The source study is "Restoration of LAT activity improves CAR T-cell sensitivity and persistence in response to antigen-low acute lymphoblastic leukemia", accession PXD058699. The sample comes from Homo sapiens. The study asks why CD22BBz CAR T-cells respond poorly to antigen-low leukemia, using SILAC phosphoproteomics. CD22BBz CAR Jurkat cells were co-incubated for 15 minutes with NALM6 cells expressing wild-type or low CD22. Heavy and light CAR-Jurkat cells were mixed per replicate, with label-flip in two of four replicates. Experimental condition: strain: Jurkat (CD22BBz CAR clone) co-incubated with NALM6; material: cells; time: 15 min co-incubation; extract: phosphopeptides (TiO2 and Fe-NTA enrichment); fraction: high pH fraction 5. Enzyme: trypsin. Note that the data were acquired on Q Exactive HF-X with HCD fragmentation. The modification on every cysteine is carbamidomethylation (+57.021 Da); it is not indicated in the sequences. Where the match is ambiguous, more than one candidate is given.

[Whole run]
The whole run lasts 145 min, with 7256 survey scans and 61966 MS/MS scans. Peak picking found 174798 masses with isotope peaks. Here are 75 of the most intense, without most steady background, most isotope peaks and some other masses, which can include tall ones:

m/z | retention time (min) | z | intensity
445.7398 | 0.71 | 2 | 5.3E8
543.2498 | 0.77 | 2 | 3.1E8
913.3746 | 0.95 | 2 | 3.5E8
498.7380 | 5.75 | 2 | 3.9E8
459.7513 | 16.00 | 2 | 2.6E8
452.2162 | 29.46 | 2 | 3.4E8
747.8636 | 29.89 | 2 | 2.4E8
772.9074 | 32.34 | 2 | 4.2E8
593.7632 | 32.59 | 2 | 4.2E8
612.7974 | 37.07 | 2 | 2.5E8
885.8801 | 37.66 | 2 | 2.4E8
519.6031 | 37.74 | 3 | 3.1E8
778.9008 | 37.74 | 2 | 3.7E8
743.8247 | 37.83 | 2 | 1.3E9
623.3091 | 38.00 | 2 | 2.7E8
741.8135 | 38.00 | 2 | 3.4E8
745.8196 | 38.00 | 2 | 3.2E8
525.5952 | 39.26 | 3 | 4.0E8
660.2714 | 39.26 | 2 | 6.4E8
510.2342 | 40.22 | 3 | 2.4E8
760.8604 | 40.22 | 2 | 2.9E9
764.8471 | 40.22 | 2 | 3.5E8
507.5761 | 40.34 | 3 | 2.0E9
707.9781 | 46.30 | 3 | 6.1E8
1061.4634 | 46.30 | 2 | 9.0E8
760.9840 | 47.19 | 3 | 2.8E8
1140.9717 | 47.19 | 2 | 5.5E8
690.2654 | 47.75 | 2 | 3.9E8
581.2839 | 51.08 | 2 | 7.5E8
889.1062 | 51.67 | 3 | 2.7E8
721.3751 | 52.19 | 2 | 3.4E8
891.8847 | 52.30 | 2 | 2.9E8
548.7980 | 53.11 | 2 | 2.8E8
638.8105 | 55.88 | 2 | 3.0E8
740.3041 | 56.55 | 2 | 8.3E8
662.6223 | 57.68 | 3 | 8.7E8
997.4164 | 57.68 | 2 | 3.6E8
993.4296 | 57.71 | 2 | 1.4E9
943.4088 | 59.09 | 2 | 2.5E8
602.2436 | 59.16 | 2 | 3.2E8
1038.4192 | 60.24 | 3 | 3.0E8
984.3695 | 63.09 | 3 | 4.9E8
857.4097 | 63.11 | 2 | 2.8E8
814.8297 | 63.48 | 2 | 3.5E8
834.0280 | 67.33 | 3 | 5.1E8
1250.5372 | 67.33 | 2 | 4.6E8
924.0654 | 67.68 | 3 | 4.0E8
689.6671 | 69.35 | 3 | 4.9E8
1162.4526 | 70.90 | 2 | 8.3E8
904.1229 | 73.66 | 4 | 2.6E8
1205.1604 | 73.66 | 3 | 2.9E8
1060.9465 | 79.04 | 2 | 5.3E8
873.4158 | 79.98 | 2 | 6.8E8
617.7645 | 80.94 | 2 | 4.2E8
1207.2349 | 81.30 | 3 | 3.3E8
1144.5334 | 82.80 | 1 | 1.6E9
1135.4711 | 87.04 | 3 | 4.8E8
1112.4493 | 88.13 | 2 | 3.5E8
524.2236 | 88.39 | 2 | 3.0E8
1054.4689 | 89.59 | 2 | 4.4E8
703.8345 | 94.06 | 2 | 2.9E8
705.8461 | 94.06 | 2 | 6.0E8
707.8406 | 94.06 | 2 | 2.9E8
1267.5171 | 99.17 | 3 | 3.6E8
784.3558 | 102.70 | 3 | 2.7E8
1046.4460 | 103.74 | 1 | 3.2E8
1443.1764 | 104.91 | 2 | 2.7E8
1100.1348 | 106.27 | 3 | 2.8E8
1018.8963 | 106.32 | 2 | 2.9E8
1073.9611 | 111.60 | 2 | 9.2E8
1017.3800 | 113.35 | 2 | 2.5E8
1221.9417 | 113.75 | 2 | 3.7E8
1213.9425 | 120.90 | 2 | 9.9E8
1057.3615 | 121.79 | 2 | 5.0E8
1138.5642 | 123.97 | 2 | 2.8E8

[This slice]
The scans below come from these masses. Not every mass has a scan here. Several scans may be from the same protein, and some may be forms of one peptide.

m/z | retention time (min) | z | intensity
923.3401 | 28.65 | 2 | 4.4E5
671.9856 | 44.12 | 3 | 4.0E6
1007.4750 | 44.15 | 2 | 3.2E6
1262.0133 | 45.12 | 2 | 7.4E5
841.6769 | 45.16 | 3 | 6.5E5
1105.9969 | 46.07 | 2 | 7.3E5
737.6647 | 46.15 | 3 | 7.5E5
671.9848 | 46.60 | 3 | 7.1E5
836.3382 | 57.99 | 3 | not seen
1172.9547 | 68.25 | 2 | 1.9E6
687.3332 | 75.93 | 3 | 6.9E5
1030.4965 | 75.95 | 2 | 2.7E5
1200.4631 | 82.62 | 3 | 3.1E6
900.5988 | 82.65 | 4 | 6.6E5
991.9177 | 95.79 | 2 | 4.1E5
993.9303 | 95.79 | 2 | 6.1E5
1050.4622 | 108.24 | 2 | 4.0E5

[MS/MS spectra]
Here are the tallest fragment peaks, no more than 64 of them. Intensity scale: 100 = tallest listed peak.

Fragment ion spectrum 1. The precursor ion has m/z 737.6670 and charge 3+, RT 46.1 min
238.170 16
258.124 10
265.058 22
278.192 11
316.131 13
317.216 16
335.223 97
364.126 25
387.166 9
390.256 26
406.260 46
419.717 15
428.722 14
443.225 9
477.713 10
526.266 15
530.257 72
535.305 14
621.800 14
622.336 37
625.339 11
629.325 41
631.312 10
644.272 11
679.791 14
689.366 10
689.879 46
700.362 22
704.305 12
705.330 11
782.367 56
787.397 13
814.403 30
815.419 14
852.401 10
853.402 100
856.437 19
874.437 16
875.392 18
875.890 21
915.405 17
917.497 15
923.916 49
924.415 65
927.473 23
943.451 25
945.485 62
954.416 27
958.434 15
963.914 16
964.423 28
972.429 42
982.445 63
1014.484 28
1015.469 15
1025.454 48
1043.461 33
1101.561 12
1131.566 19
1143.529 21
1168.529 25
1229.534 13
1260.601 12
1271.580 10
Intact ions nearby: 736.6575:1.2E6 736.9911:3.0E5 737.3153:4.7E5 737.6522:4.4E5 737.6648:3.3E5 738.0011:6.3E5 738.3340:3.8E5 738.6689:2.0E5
Suggested sequence: AGVR(+6)PS(ph)SSGSAWEACSEAPSK(+4) - 35% / AGVR(+6)PSS(ph)SGSAWEACSEAPSK(+4) - 30% / AGVR(+6)PSSS(ph)GSAWEACSEAPSK(+4) - 30%
The doubt is over which residue is modified.
Protein: General transcription factor 3C polypeptide 1 (GTF3C1, Q12789)
Fragment matches for the leading candidate: y2 at 238.170, AW internal at 258.124, PS(ph) internal at 265.058, WE internal at 316.131, y3-H2O at 317.216, y3 at 335.223, AWE internal at 387.166, b4 at 390.256, y4 at 406.260, b10-H2O++ at 477.713, y5 at 535.305, y6 at 622.336, b13++ at 679.791, y7 at 782.367, y8 at 853.402, b11-H3PO4 at 945.485, b10-H2O at 954.416, b10 at 972.429, y9 at 982.445, a11 at 1015.469, b11-H2O at 1025.454, b11 at 1043.461, b12-H3PO4 at 1131.566, y10 at 1168.529, b12 at 1229.534, b13-H3PO4 at 1260.601

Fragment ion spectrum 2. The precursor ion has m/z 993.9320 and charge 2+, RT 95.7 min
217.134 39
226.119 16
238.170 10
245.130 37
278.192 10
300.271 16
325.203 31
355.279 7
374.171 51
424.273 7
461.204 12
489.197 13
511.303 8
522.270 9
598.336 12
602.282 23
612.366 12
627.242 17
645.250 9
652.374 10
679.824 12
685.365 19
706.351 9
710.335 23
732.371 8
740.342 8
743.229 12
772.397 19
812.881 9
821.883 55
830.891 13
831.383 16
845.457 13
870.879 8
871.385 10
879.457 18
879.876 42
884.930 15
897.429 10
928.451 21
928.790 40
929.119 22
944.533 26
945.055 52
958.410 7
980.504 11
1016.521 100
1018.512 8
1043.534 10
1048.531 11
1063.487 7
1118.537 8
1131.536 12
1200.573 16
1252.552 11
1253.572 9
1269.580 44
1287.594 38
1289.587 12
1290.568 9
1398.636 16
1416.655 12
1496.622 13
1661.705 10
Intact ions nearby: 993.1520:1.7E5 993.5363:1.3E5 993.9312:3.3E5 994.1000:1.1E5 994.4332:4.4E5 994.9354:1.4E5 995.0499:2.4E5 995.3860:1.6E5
Suggested sequence: LDPFESS(ph)DPFSSSSVSSK(+4) - 95% / LDPFES(ph)SDPFSSSSVSSK(+4) - 5%
The doubt is over which residue is modified.
Protein: Epidermal growth factor receptor substrate 15-like 1 (EPS15L1, Q9UBC2)
Fragment matches for the leading candidate: y2 at 238.170, y3 at 325.203, PFE internal at 374.171, y4 at 424.273, PFES internal at 461.204, DPFE internal at 489.197, y5 at 511.303, y6 at 598.336, b5 at 602.282, y7 at 685.365, PFESS(ph)D internal at 743.229, y8 at 772.397, y16-H3PO4++ at 830.891, y16-H2O++ at 870.879, y16-H2O++ M+1 at 871.385, y16++ at 879.876, y10 at 1016.521, y12-H3PO4 at 1200.573, y13-H3PO4 at 1287.594, y14-H3PO4 at 1416.655, y14-H2O at 1496.622, y15 at 1661.705

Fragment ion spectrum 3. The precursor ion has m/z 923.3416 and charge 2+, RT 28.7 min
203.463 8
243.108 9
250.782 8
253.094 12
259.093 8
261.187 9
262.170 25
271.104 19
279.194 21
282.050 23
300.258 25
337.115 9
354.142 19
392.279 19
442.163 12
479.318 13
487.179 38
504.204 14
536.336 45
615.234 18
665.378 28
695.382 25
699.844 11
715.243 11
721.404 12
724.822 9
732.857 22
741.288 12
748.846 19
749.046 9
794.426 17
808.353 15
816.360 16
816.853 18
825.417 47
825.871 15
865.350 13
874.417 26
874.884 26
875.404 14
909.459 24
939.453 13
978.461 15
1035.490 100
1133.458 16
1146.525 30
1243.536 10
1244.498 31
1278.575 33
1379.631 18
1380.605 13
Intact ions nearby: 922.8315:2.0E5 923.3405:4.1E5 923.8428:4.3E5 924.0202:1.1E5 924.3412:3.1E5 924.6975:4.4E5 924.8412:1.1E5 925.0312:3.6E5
Suggested sequence: NS(ph)STDQGS(ph)DEEGSLQK(+4) - 90% / NSS(ph)TDQGS(ph)DEEGSLQK(+4) - 5%
The doubt is over which residue is modified.
Protein: General transcription factor 3C polypeptide 1 (GTF3C1, Q12789)
Fragment matches for the leading candidate: EE internal at 259.093, y2-H2O at 261.187, y2-NH3 at 262.170, b3-H3PO4 at 271.104, y2 at 279.194, b2 at 282.050, y3 at 392.279, y4 at 479.318, b5-H3PO4 at 487.179, y5 at 536.336, b6-H3PO4 at 615.234, y6 at 665.378, y7 at 794.426, y8 at 909.459, y9-H3PO4 at 978.461, y10-H3PO4 at 1035.490, y10 at 1133.458, y11-H2O at 1243.536, y11-NH3 at 1244.498, y12-H3PO4 at 1278.575, y13-H3PO4 at 1379.631

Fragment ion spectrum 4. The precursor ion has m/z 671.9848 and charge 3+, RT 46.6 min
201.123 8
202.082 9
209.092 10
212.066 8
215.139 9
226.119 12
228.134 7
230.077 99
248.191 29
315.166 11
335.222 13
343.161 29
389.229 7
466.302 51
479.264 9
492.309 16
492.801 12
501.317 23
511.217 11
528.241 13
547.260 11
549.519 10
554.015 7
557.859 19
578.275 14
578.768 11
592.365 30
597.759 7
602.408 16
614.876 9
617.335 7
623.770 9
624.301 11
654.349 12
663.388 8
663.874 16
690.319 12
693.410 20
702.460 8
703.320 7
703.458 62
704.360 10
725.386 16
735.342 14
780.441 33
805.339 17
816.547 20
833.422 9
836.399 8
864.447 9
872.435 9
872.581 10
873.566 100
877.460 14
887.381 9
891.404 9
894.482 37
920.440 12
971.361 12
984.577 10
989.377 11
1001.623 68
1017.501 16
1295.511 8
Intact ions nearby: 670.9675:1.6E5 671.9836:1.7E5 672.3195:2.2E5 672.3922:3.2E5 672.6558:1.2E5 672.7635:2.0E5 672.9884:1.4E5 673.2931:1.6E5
Suggested sequence: STPSHGS(ph)VSSLNSTGSLSPK(+4) - 40% / STPSHGSVS(ph)SLNSTGSLSPK(+4) - 20% / STPS(ph)HGSVSSLNSTGSLSPK(+4) - 15% / S(ph)TPSHGSVSSLNSTGSLSPK(+4) - 5% / something unlisted - 20%
The doubt is over which residue is modified.
Protein: Epidermal growth factor receptor substrate 15-like 1 (EPS15L1, Q9UBC2), if the peptide is right
Fragment matches for the leading candidate: y2 at 248.191, y3 at 335.222, y6 at 592.365, y7 at 693.410, b8-H3PO4 at 735.342, y8 at 780.441, y18-H3PO4++ at 864.447, y9-NH3 at 877.460, y9 at 894.482, b10-H2O at 989.377

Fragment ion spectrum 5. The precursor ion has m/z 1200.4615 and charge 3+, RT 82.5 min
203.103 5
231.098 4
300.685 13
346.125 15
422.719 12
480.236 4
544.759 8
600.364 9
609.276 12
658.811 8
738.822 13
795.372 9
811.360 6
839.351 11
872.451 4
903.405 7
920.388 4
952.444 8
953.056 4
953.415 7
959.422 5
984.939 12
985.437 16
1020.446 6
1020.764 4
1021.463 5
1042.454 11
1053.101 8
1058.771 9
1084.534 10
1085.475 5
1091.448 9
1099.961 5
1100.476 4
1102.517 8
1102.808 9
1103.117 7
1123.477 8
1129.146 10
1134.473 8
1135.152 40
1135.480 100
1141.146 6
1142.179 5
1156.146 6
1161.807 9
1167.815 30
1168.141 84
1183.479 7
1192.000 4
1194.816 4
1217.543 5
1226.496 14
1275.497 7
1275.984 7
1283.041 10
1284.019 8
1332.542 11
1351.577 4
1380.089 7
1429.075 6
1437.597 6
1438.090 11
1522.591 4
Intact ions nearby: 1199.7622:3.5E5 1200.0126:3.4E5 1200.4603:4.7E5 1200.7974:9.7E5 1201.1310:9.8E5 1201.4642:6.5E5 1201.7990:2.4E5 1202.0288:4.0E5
Suggested sequence: TEDLADGHLS(ph)DS(ph)DDYSELCVEEDEDQR(+6)ER(+6) - 99%
Protein: Zinc finger protein 839 (ZNF839, A8K0R7)
Fragment matches: a2 at 203.103, b2 at 231.098, y4++ at 300.685, b3 at 346.125, y6++ at 422.719, y7++ at 480.236, y8++ at 544.759, y4 at 600.364, y9++ at 609.276, y10++ at 658.811, y11++ at 738.822, y12++ at 795.372, a8 at 811.360, b8 at 839.351, y14++ at 903.405, b9 at 952.444, y15++ at 984.939, y15++ M+1 at 985.437, b10-H3PO4 at 1021.463, y16++ at 1042.454, y17-NH3++ at 1091.448, y17++ at 1099.961, y18-H3PO4++ at 1134.473, p-H3PO4+++ at 1167.815, p-H3PO4+++ M+1 at 1168.141, y18++ at 1183.479, y19-H3PO4++ at 1192.000, y9 at 1217.543, y20-H3PO4++ at 1275.497, y23-H3PO4++ at 1429.075

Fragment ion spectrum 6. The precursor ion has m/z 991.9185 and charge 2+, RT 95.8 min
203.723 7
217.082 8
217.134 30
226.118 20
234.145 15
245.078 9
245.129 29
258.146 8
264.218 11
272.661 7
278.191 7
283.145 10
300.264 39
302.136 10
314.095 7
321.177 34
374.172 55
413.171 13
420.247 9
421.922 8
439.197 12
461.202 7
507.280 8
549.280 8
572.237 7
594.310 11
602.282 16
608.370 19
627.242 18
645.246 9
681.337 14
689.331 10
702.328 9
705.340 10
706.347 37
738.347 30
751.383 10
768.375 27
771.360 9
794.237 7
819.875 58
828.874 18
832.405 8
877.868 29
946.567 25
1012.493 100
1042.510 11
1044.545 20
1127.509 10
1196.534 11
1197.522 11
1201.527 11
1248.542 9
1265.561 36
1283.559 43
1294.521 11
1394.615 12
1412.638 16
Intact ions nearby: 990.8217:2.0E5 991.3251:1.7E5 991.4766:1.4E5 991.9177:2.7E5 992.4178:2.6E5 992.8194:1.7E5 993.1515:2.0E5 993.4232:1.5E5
Compared with scan 2, the neutral mass is about 4.03 Da lighter. Shared peaks include that scan's b5. Shifted by that mass: scan 2's y2 to 234.145, y3 to 321.177, y4 to 420.247, y5 to 507.280, y6 to 594.310.
Suggested sequence: LDPFESS(ph)DPFSSSSVSSK - 95%
Protein: Epidermal growth factor receptor substrate 15-like 1 (EPS15L1, Q9UBC2)
Fragment matches: y2 at 234.145, y3 at 321.177, PFE internal at 374.172, y4 at 420.247, PFES internal at 461.202, y5 at 507.280, y6 at 594.310, b5 at 602.282, y7 at 681.337, y8 at 768.375, y16-H3PO4++ at 828.874, y16++ at 877.868, y10 at 1012.493, y12-H3PO4 at 1196.534, y12 at 1294.521

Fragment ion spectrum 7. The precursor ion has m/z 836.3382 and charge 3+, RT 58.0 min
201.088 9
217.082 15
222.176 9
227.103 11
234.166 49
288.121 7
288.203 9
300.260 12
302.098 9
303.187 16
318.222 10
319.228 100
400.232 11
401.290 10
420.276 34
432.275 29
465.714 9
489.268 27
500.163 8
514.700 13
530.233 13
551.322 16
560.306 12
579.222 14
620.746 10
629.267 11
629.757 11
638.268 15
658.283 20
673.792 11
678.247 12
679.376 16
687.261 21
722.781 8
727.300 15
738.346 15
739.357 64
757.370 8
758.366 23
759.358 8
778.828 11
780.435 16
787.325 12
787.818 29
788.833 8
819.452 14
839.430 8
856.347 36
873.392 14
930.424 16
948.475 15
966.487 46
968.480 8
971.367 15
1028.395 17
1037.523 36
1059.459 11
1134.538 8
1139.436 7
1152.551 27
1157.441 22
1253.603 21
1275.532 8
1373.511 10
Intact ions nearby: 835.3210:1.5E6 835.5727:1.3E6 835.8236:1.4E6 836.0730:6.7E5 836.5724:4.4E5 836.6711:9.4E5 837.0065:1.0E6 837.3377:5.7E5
Suggested sequence: R(+6)AS(ph)WAS(ph)ENGETDAEGTQMTPAK(+4) - 90%
Protein: General transcription factor 3C polypeptide 1 (GTF3C1, Q12789)
Fragment matches: b3++ at 201.088, TD internal at 217.082, y2 at 222.176, b2 at 234.166, GET internal at 288.121, b3-H3PO4 at 303.187, y3 at 319.228, y4 at 420.276, b4-H3PO4 at 489.268, y5 at 551.322, b5-H3PO4 at 560.306, b5 at 658.283, b11++ at 678.247, y6 at 679.376, b6-H3PO4 at 727.300, y7 at 780.435, b7-H3PO4 at 856.347, y9-H2O at 948.475, y9 at 966.487, y10 at 1037.523, y11-H2O at 1134.538, y11 at 1152.551, y12 at 1253.603

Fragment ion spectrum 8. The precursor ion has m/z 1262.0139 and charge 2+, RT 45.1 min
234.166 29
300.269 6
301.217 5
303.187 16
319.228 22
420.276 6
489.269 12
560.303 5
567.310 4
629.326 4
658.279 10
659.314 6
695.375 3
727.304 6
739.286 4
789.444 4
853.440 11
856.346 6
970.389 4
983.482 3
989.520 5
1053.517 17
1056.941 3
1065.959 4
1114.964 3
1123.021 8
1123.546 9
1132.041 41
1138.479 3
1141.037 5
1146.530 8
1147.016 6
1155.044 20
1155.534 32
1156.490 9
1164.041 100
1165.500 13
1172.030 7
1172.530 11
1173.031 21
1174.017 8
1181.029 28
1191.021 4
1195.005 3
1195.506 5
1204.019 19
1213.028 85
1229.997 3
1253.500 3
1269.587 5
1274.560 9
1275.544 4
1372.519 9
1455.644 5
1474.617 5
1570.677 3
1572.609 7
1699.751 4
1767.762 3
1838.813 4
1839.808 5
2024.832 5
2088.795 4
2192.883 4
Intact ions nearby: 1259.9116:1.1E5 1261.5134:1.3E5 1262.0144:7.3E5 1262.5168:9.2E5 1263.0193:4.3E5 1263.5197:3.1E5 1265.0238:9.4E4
Against scan 7, this peptide measures about 16.02 Da heavier. Recurring here: that scan's b2, b5, y3 and y4.
Suggested sequence: R(+6)AS(ph)WAS(ph)ENGETDAEGTQM(ox)TPAK(+4) - 99%
Protein: General transcription factor 3C polypeptide 1 (GTF3C1, Q12789)
Fragment matches: b2 at 234.166, y3-H2O at 301.217, b3-H3PO4 at 303.187, y3 at 319.228, y4 at 420.276, b4-H3PO4 at 489.269, b5-H3PO4 at 560.303, y5 at 567.310, b5 at 658.279, y6 at 695.375, b6-H3PO4 at 727.304, y8-CH4SO at 789.444, y8 at 853.440, b7-H3PO4 at 856.346, b8-H3PO4 at 970.389, y10-CH4SO at 989.520, y10 at 1053.517, p-H3PO4++ at 1213.028, p-NH3++ at 1253.500, y12 at 1269.587, b12-H3PO4 at 1372.519, y14 at 1455.644, b14-H3PO4 at 1572.609, y17-H3PO4 at 1767.762, y18-H3PO4 at 1838.813, y18-H3PO4 M+1 at 1839.808

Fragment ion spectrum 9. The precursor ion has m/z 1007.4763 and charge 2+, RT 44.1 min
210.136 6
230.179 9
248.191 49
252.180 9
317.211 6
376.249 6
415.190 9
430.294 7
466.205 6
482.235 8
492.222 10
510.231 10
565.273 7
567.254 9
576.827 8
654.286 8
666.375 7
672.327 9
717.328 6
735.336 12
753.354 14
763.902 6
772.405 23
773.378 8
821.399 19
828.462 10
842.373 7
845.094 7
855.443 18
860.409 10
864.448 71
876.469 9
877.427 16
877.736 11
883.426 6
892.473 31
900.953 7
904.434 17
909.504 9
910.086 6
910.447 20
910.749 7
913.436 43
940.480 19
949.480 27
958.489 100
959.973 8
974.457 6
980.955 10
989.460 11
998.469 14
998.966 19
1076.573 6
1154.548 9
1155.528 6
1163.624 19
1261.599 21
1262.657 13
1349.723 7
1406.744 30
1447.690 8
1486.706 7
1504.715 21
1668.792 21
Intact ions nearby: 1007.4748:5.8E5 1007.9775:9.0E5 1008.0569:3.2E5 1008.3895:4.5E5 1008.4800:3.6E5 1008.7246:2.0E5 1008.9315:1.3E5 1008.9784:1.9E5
Suggested sequence: STPSHGSVSSLNSTGSLS(ph)PK(+4) - 99%
Protein: Epidermal growth factor receptor substrate 15-like 1 (EPS15L1, Q9UBC2)
Fragment matches: y2-H2O at 230.179, y2 at 248.191, y3-H3PO4 at 317.211, y3 at 415.190, y4-H3PO4 at 430.294, PSHGS internal at 466.205, a5 at 482.235, b5-H2O at 492.222, b5 at 510.231, PSHGSV internal at 565.273, b6 at 567.254, b7 at 654.286, y6 at 672.327, b8-H2O at 735.336, b8 at 753.354, y16-H3PO4++ at 772.405, y7 at 773.378, y16++ at 821.399, y8 at 860.409, y18-H3PO4++ at 864.448, y9-H3PO4 at 876.469, b19-H3PO4++ at 883.426, y18-H2O++ at 904.434, y18++ at 913.436, p-H3PO4++ at 958.489, y9 at 974.457, p-H2O++ at 998.469, p-NH3++ at 998.966, b12 at 1154.548, y12-H3PO4 at 1163.624, y12 at 1261.599, y14-H3PO4 at 1349.723, y15-H3PO4 at 1406.744, y14 at 1447.690, y15 at 1504.715, b18-H3PO4 at 1668.792

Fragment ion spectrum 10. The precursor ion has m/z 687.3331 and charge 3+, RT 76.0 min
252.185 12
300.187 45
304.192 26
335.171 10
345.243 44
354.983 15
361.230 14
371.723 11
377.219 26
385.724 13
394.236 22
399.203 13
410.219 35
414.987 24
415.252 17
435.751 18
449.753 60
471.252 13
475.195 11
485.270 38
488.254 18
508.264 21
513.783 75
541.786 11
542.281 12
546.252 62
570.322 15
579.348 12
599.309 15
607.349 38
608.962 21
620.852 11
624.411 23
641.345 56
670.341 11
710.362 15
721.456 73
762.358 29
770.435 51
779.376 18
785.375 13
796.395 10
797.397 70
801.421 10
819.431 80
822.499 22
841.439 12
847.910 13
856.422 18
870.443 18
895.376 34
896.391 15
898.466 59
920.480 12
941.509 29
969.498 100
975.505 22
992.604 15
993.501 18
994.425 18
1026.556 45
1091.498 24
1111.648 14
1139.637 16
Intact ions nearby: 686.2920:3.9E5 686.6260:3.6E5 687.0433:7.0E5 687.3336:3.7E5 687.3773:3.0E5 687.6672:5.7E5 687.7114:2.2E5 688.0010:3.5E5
Suggested sequence: LWAHVYAGAPVSS(ph)PEYTK(+4) - 90% / LWAHVYAGAPVS(ph)SPEYTK(+4) - 5%
The doubt is over which residue is modified.
Protein: Ubiquitin-conjugating enzyme E2 K (UBE2K, P61086)
Fragment matches for the leading candidate: y2 at 252.185, y7-H3PO4++ at 399.203, y3 at 415.252, b4 at 508.264, y9++ at 546.252, y5 at 641.345, y6-H3PO4 at 710.362, y7-H3PO4 at 797.397, b7 at 841.439, y7 at 895.376, b8 at 898.466, b9 at 969.498, y9 at 1091.498

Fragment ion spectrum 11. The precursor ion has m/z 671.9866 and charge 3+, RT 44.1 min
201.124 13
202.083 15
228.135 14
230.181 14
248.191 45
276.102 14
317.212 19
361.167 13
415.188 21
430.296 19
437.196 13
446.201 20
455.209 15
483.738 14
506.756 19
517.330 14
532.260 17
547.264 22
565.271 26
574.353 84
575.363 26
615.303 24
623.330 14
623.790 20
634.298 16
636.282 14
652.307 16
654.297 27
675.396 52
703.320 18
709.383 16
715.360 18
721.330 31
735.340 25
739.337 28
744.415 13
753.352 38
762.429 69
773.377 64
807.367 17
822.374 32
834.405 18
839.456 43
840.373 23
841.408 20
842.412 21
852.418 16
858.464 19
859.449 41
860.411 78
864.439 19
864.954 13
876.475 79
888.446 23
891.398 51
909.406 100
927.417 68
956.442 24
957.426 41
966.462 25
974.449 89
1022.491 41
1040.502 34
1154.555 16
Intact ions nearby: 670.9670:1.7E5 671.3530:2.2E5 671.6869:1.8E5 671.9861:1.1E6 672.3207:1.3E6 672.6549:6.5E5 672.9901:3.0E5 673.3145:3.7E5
Same neutral mass as scan 9, at another charge and at about the same time. Shared peaks include that scan's b7, b8, b12, y2, y3, y7, y8 and y9.
Suggested sequence: STPSHGSVSSLNSTGSLS(ph)PK(+4) - 98%
Protein: Epidermal growth factor receptor substrate 15-like 1 (EPS15L1, Q9UBC2)
Fragment matches: SL internal at 201.124, NS internal at 202.083, LN internal at 228.135, y2-H2O at 230.181, y2 at 248.191, y3-H3PO4 at 317.212, y3 at 415.188, y4-H3PO4 at 430.296, b10-H2O++ at 455.209, y5-H3PO4 at 517.330, PSHGSV internal at 565.271, y6-H3PO4 at 574.353, y5 at 615.303, b7-H2O at 636.282, b7 at 654.297, y7-H3PO4 at 675.396, y14-H2O++ at 715.360, b8-H2O at 735.340, b8 at 753.352, y8-H3PO4 at 762.429, y7 at 773.377, b9-H2O at 822.374, b9 at 840.373, y8-H2O at 842.412, y8 at 860.411, y18-H3PO4++ at 864.439, y9-H3PO4 at 876.475, b10-H2O at 909.406, b10 at 927.417, y9-H2O at 956.442, y9-NH3 at 957.426, y9 at 974.449, b11-H2O at 1022.491, b11 at 1040.502, b12 at 1154.555

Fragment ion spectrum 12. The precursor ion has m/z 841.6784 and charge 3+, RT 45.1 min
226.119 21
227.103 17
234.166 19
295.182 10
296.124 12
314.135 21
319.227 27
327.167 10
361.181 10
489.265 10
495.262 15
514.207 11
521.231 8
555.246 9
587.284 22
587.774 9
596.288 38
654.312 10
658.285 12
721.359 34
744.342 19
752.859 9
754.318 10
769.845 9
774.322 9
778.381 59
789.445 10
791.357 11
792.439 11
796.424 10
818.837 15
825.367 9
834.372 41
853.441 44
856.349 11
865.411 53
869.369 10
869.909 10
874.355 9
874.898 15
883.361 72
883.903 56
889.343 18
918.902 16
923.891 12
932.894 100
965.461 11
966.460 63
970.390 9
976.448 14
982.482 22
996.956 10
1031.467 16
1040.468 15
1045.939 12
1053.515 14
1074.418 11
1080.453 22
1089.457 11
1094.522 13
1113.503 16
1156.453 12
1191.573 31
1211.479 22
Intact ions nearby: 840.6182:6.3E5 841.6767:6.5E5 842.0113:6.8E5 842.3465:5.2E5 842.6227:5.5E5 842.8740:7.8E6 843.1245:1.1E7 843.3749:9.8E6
The same neutral mass as scan 8, in a different charge state and at about the same time. The peaks in common include that scan's b2, b5, y3, y8 and y10.
Suggested sequence: R(+6)AS(ph)WAS(ph)ENGETDAEGTQM(ox)TPAK(+4) - 99%
Protein: General transcription factor 3C polypeptide 1 (GTF3C1, Q12789)
Fragment matches: b2 at 234.166, y3 at 319.227, b4-H3PO4 at 489.265, b9-H3PO4++ at 514.207, b5 at 658.285, y8-CH4SO at 789.445, y7 at 796.424, y8 at 853.441, b7-H3PO4 at 856.349, y9-NH3 at 965.461, b8-H3PO4 at 970.390, y9 at 982.482, y10 at 1053.515, b10-H3PO4 at 1156.453

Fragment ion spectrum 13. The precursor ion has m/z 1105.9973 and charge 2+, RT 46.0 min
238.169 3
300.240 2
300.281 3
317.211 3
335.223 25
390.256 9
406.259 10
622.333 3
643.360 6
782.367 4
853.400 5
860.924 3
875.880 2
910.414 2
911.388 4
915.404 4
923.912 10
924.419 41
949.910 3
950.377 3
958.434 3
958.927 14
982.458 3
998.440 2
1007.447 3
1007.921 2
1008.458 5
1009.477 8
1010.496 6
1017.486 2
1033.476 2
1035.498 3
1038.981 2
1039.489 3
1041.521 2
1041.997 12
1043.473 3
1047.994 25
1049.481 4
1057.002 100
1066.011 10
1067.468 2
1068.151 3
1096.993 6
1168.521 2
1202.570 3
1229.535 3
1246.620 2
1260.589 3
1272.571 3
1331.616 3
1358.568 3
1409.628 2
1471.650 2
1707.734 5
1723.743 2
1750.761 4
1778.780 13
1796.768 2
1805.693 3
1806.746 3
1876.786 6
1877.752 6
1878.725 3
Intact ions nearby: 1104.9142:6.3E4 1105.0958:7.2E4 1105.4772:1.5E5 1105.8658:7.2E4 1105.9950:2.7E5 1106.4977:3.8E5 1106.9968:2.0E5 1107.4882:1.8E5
Suggested sequence: AGVR(+6)PSS(ph)SGSAWEACSEAPSK(+4) - 35% / AGVR(+6)PSSSGS(ph)AWEACSEAPSK(+4) - 25% / AGVR(+6)PS(ph)SSGSAWEACSEAPSK(+4) - 20% / AGVR(+6)PSSS(ph)GSAWEACSEAPSK(+4) - 15%
The doubt is over which residue is modified.
Protein: General transcription factor 3C polypeptide 1 (GTF3C1, Q12789)
Fragment matches for the leading candidate: y2 at 238.169, y3-H2O at 317.211, y3 at 335.223, b4 at 390.256, y4 at 406.259, y6 at 622.333, b7-H3PO4 at 643.360, y7 at 782.367, y8 at 853.400, y9 at 982.458, b11 at 1043.473, p-H3PO4++ at 1057.002, p-H2O++ at 1096.993, y10 at 1168.521, b12 at 1229.535, b13-H3PO4 at 1260.589, b13 at 1358.568, b17-H3PO4 at 1707.734, y17-H3PO4 at 1723.743, b18-H3PO4 at 1778.780, b17 at 1805.693, b18 at 1876.786

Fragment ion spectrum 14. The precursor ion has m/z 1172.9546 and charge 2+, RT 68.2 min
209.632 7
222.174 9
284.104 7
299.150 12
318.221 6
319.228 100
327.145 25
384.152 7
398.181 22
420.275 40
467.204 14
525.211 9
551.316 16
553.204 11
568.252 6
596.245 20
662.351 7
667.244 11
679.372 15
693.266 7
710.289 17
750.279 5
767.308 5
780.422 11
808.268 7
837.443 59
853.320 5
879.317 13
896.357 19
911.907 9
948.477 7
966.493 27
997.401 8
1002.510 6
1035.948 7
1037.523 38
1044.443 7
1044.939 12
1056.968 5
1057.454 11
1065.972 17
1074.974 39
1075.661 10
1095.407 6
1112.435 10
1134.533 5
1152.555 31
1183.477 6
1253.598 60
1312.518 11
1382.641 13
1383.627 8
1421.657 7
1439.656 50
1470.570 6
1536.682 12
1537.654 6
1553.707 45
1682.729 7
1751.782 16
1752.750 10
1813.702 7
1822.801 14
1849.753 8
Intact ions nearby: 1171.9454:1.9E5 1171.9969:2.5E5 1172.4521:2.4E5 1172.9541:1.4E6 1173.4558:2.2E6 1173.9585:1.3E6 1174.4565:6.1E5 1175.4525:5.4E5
Compared with scan 7, the neutral mass is about 162.10 Da lighter. The peaks in common include scan 7's y4, y5, y6, y7, y9, y10, y11 and y12.
Suggested sequence: AS(ph)WAS(ph)ENGETDAEGTQMTPAK(+4) - 99%
Protein: General transcription factor 3C polypeptide 1 (GTF3C1, Q12789)
Fragment matches: y2 at 222.174, y3 at 319.228, b3-H3PO4 at 327.145, b4-H3PO4 at 398.181, y4 at 420.275, y5 at 551.316, y6-NH3 at 662.351, y6 at 679.372, y7 at 780.422, b7-H3PO4 at 808.268, y8 at 837.443, y18-H3PO4++ at 911.907, y9-H2O at 948.477, y9 at 966.493, y10 at 1037.523, y19-H2O++ at 1044.939, y11-H2O at 1134.533, y11 at 1152.555, y12 at 1253.598, y13 at 1382.641, y14-H2O at 1421.657, y14 at 1439.656, y15-NH3 at 1536.682, y15 at 1553.707, y17-H3PO4 at 1751.782, y18-H3PO4 at 1822.801, y17 at 1849.753

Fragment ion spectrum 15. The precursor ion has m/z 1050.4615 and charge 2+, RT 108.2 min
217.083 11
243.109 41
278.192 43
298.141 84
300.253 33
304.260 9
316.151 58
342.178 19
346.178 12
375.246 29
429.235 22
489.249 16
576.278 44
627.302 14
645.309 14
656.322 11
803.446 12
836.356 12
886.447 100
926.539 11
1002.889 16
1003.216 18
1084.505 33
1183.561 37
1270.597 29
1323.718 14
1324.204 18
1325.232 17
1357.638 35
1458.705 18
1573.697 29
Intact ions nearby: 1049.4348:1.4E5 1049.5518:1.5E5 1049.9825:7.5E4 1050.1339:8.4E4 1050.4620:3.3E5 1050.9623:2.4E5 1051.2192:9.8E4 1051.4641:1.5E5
Suggested sequence: DSLLDTSSVS(ph)EPNVSFVSH - 90% / DSLLDTSS(ph)VSEPNVSFVSH - 10%
The doubt is over which residue is modified.
Protein: General transcription factor 3C polypeptide 1 (GTF3C1, Q12789)
Fragment matches for the leading candidate: DT internal at 217.083, y2 at 243.109, b3-H2O at 298.141, b3 at 316.151, y3 at 342.178, b4 at 429.235, y4 at 489.249, y5 at 576.278, b6-H2O at 627.302, b6 at 645.309, y15++ at 836.356, y8 at 886.447, y10-H3PO4 at 1084.505, y11-H3PO4 at 1183.561, y12-H3PO4 at 1270.597, y13-H3PO4 at 1357.638, y14-H3PO4 at 1458.705, y15-H3PO4 at 1573.697

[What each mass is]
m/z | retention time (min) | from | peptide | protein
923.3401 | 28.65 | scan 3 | NS(ph)STDQGS(ph)DEEGSLQK(+4) (site uncertain) | GTF3C1
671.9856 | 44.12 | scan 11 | STPSHGSVSSLNSTGSLS(ph)PK(+4) | EPS15L1
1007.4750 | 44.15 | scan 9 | STPSHGSVSSLNSTGSLS(ph)PK(+4) | EPS15L1
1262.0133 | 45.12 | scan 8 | R(+6)AS(ph)WAS(ph)ENGETDAEGTQM(ox)TPAK(+4) | GTF3C1
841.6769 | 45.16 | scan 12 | R(+6)AS(ph)WAS(ph)ENGETDAEGTQM(ox)TPAK(+4) | GTF3C1
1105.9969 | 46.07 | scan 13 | AGVR(+6)PSS(ph)SGSAWEACSEAPSK(+4) (site uncertain) | GTF3C1
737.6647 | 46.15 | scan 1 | AGVR(+6)PS(ph)SSGSAWEACSEAPSK(+4) (site uncertain) | GTF3C1
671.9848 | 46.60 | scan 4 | STPSHGS(ph)VSSLNSTGSLSPK(+4) (only a guess) | EPS15L1, if the peptide is right
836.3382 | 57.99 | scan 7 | R(+6)AS(ph)WAS(ph)ENGETDAEGTQMTPAK(+4) | GTF3C1
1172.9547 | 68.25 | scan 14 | AS(ph)WAS(ph)ENGETDAEGTQMTPAK(+4) | GTF3C1
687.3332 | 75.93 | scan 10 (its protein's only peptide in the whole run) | LWAHVYAGAPVSS(ph)PEYTK(+4) (site uncertain) | UBE2K (rests on one peptide)
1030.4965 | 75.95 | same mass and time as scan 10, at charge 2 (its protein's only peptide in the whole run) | LWAHVYAGAPVSS(ph)PEYTK(+4) (site uncertain) | UBE2K (rests on one peptide)
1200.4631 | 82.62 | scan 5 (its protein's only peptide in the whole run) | TEDLADGHLS(ph)DS(ph)DDYSELCVEEDEDQR(+6)ER(+6) | ZNF839 (rests on one peptide)
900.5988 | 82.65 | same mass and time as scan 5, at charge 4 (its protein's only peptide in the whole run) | TEDLADGHLS(ph)DS(ph)DDYSELCVEEDEDQR(+6)ER(+6) | ZNF839 (rests on one peptide)
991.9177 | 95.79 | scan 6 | LDPFESS(ph)DPFSSSSVSSK | EPS15L1
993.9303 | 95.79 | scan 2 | LDPFESS(ph)DPFSSSSVSSK(+4) (site uncertain) | EPS15L1
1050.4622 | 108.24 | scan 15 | DSLLDTSSVS(ph)EPNVSFVSH (site uncertain) | GTF3C1

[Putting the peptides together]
- Scans 1, 3, 7, 8, 12, 13, 14 and 15: 5 peptides of General transcription factor 3C polypeptide 1 (GTF3C1, Q12789). These scans cover residues 551-569, 839-859, 1061-1076 and 1863-1884 of its 2109 residues.
- Scans 2, 6, 9 and 11: 2 peptides of Epidermal growth factor receptor substrate 15-like 1 (EPS15L1, Q9UBC2). These scans cover residues 238-257 and 702-719 of its 864 residues. Scan 4 may belong here too.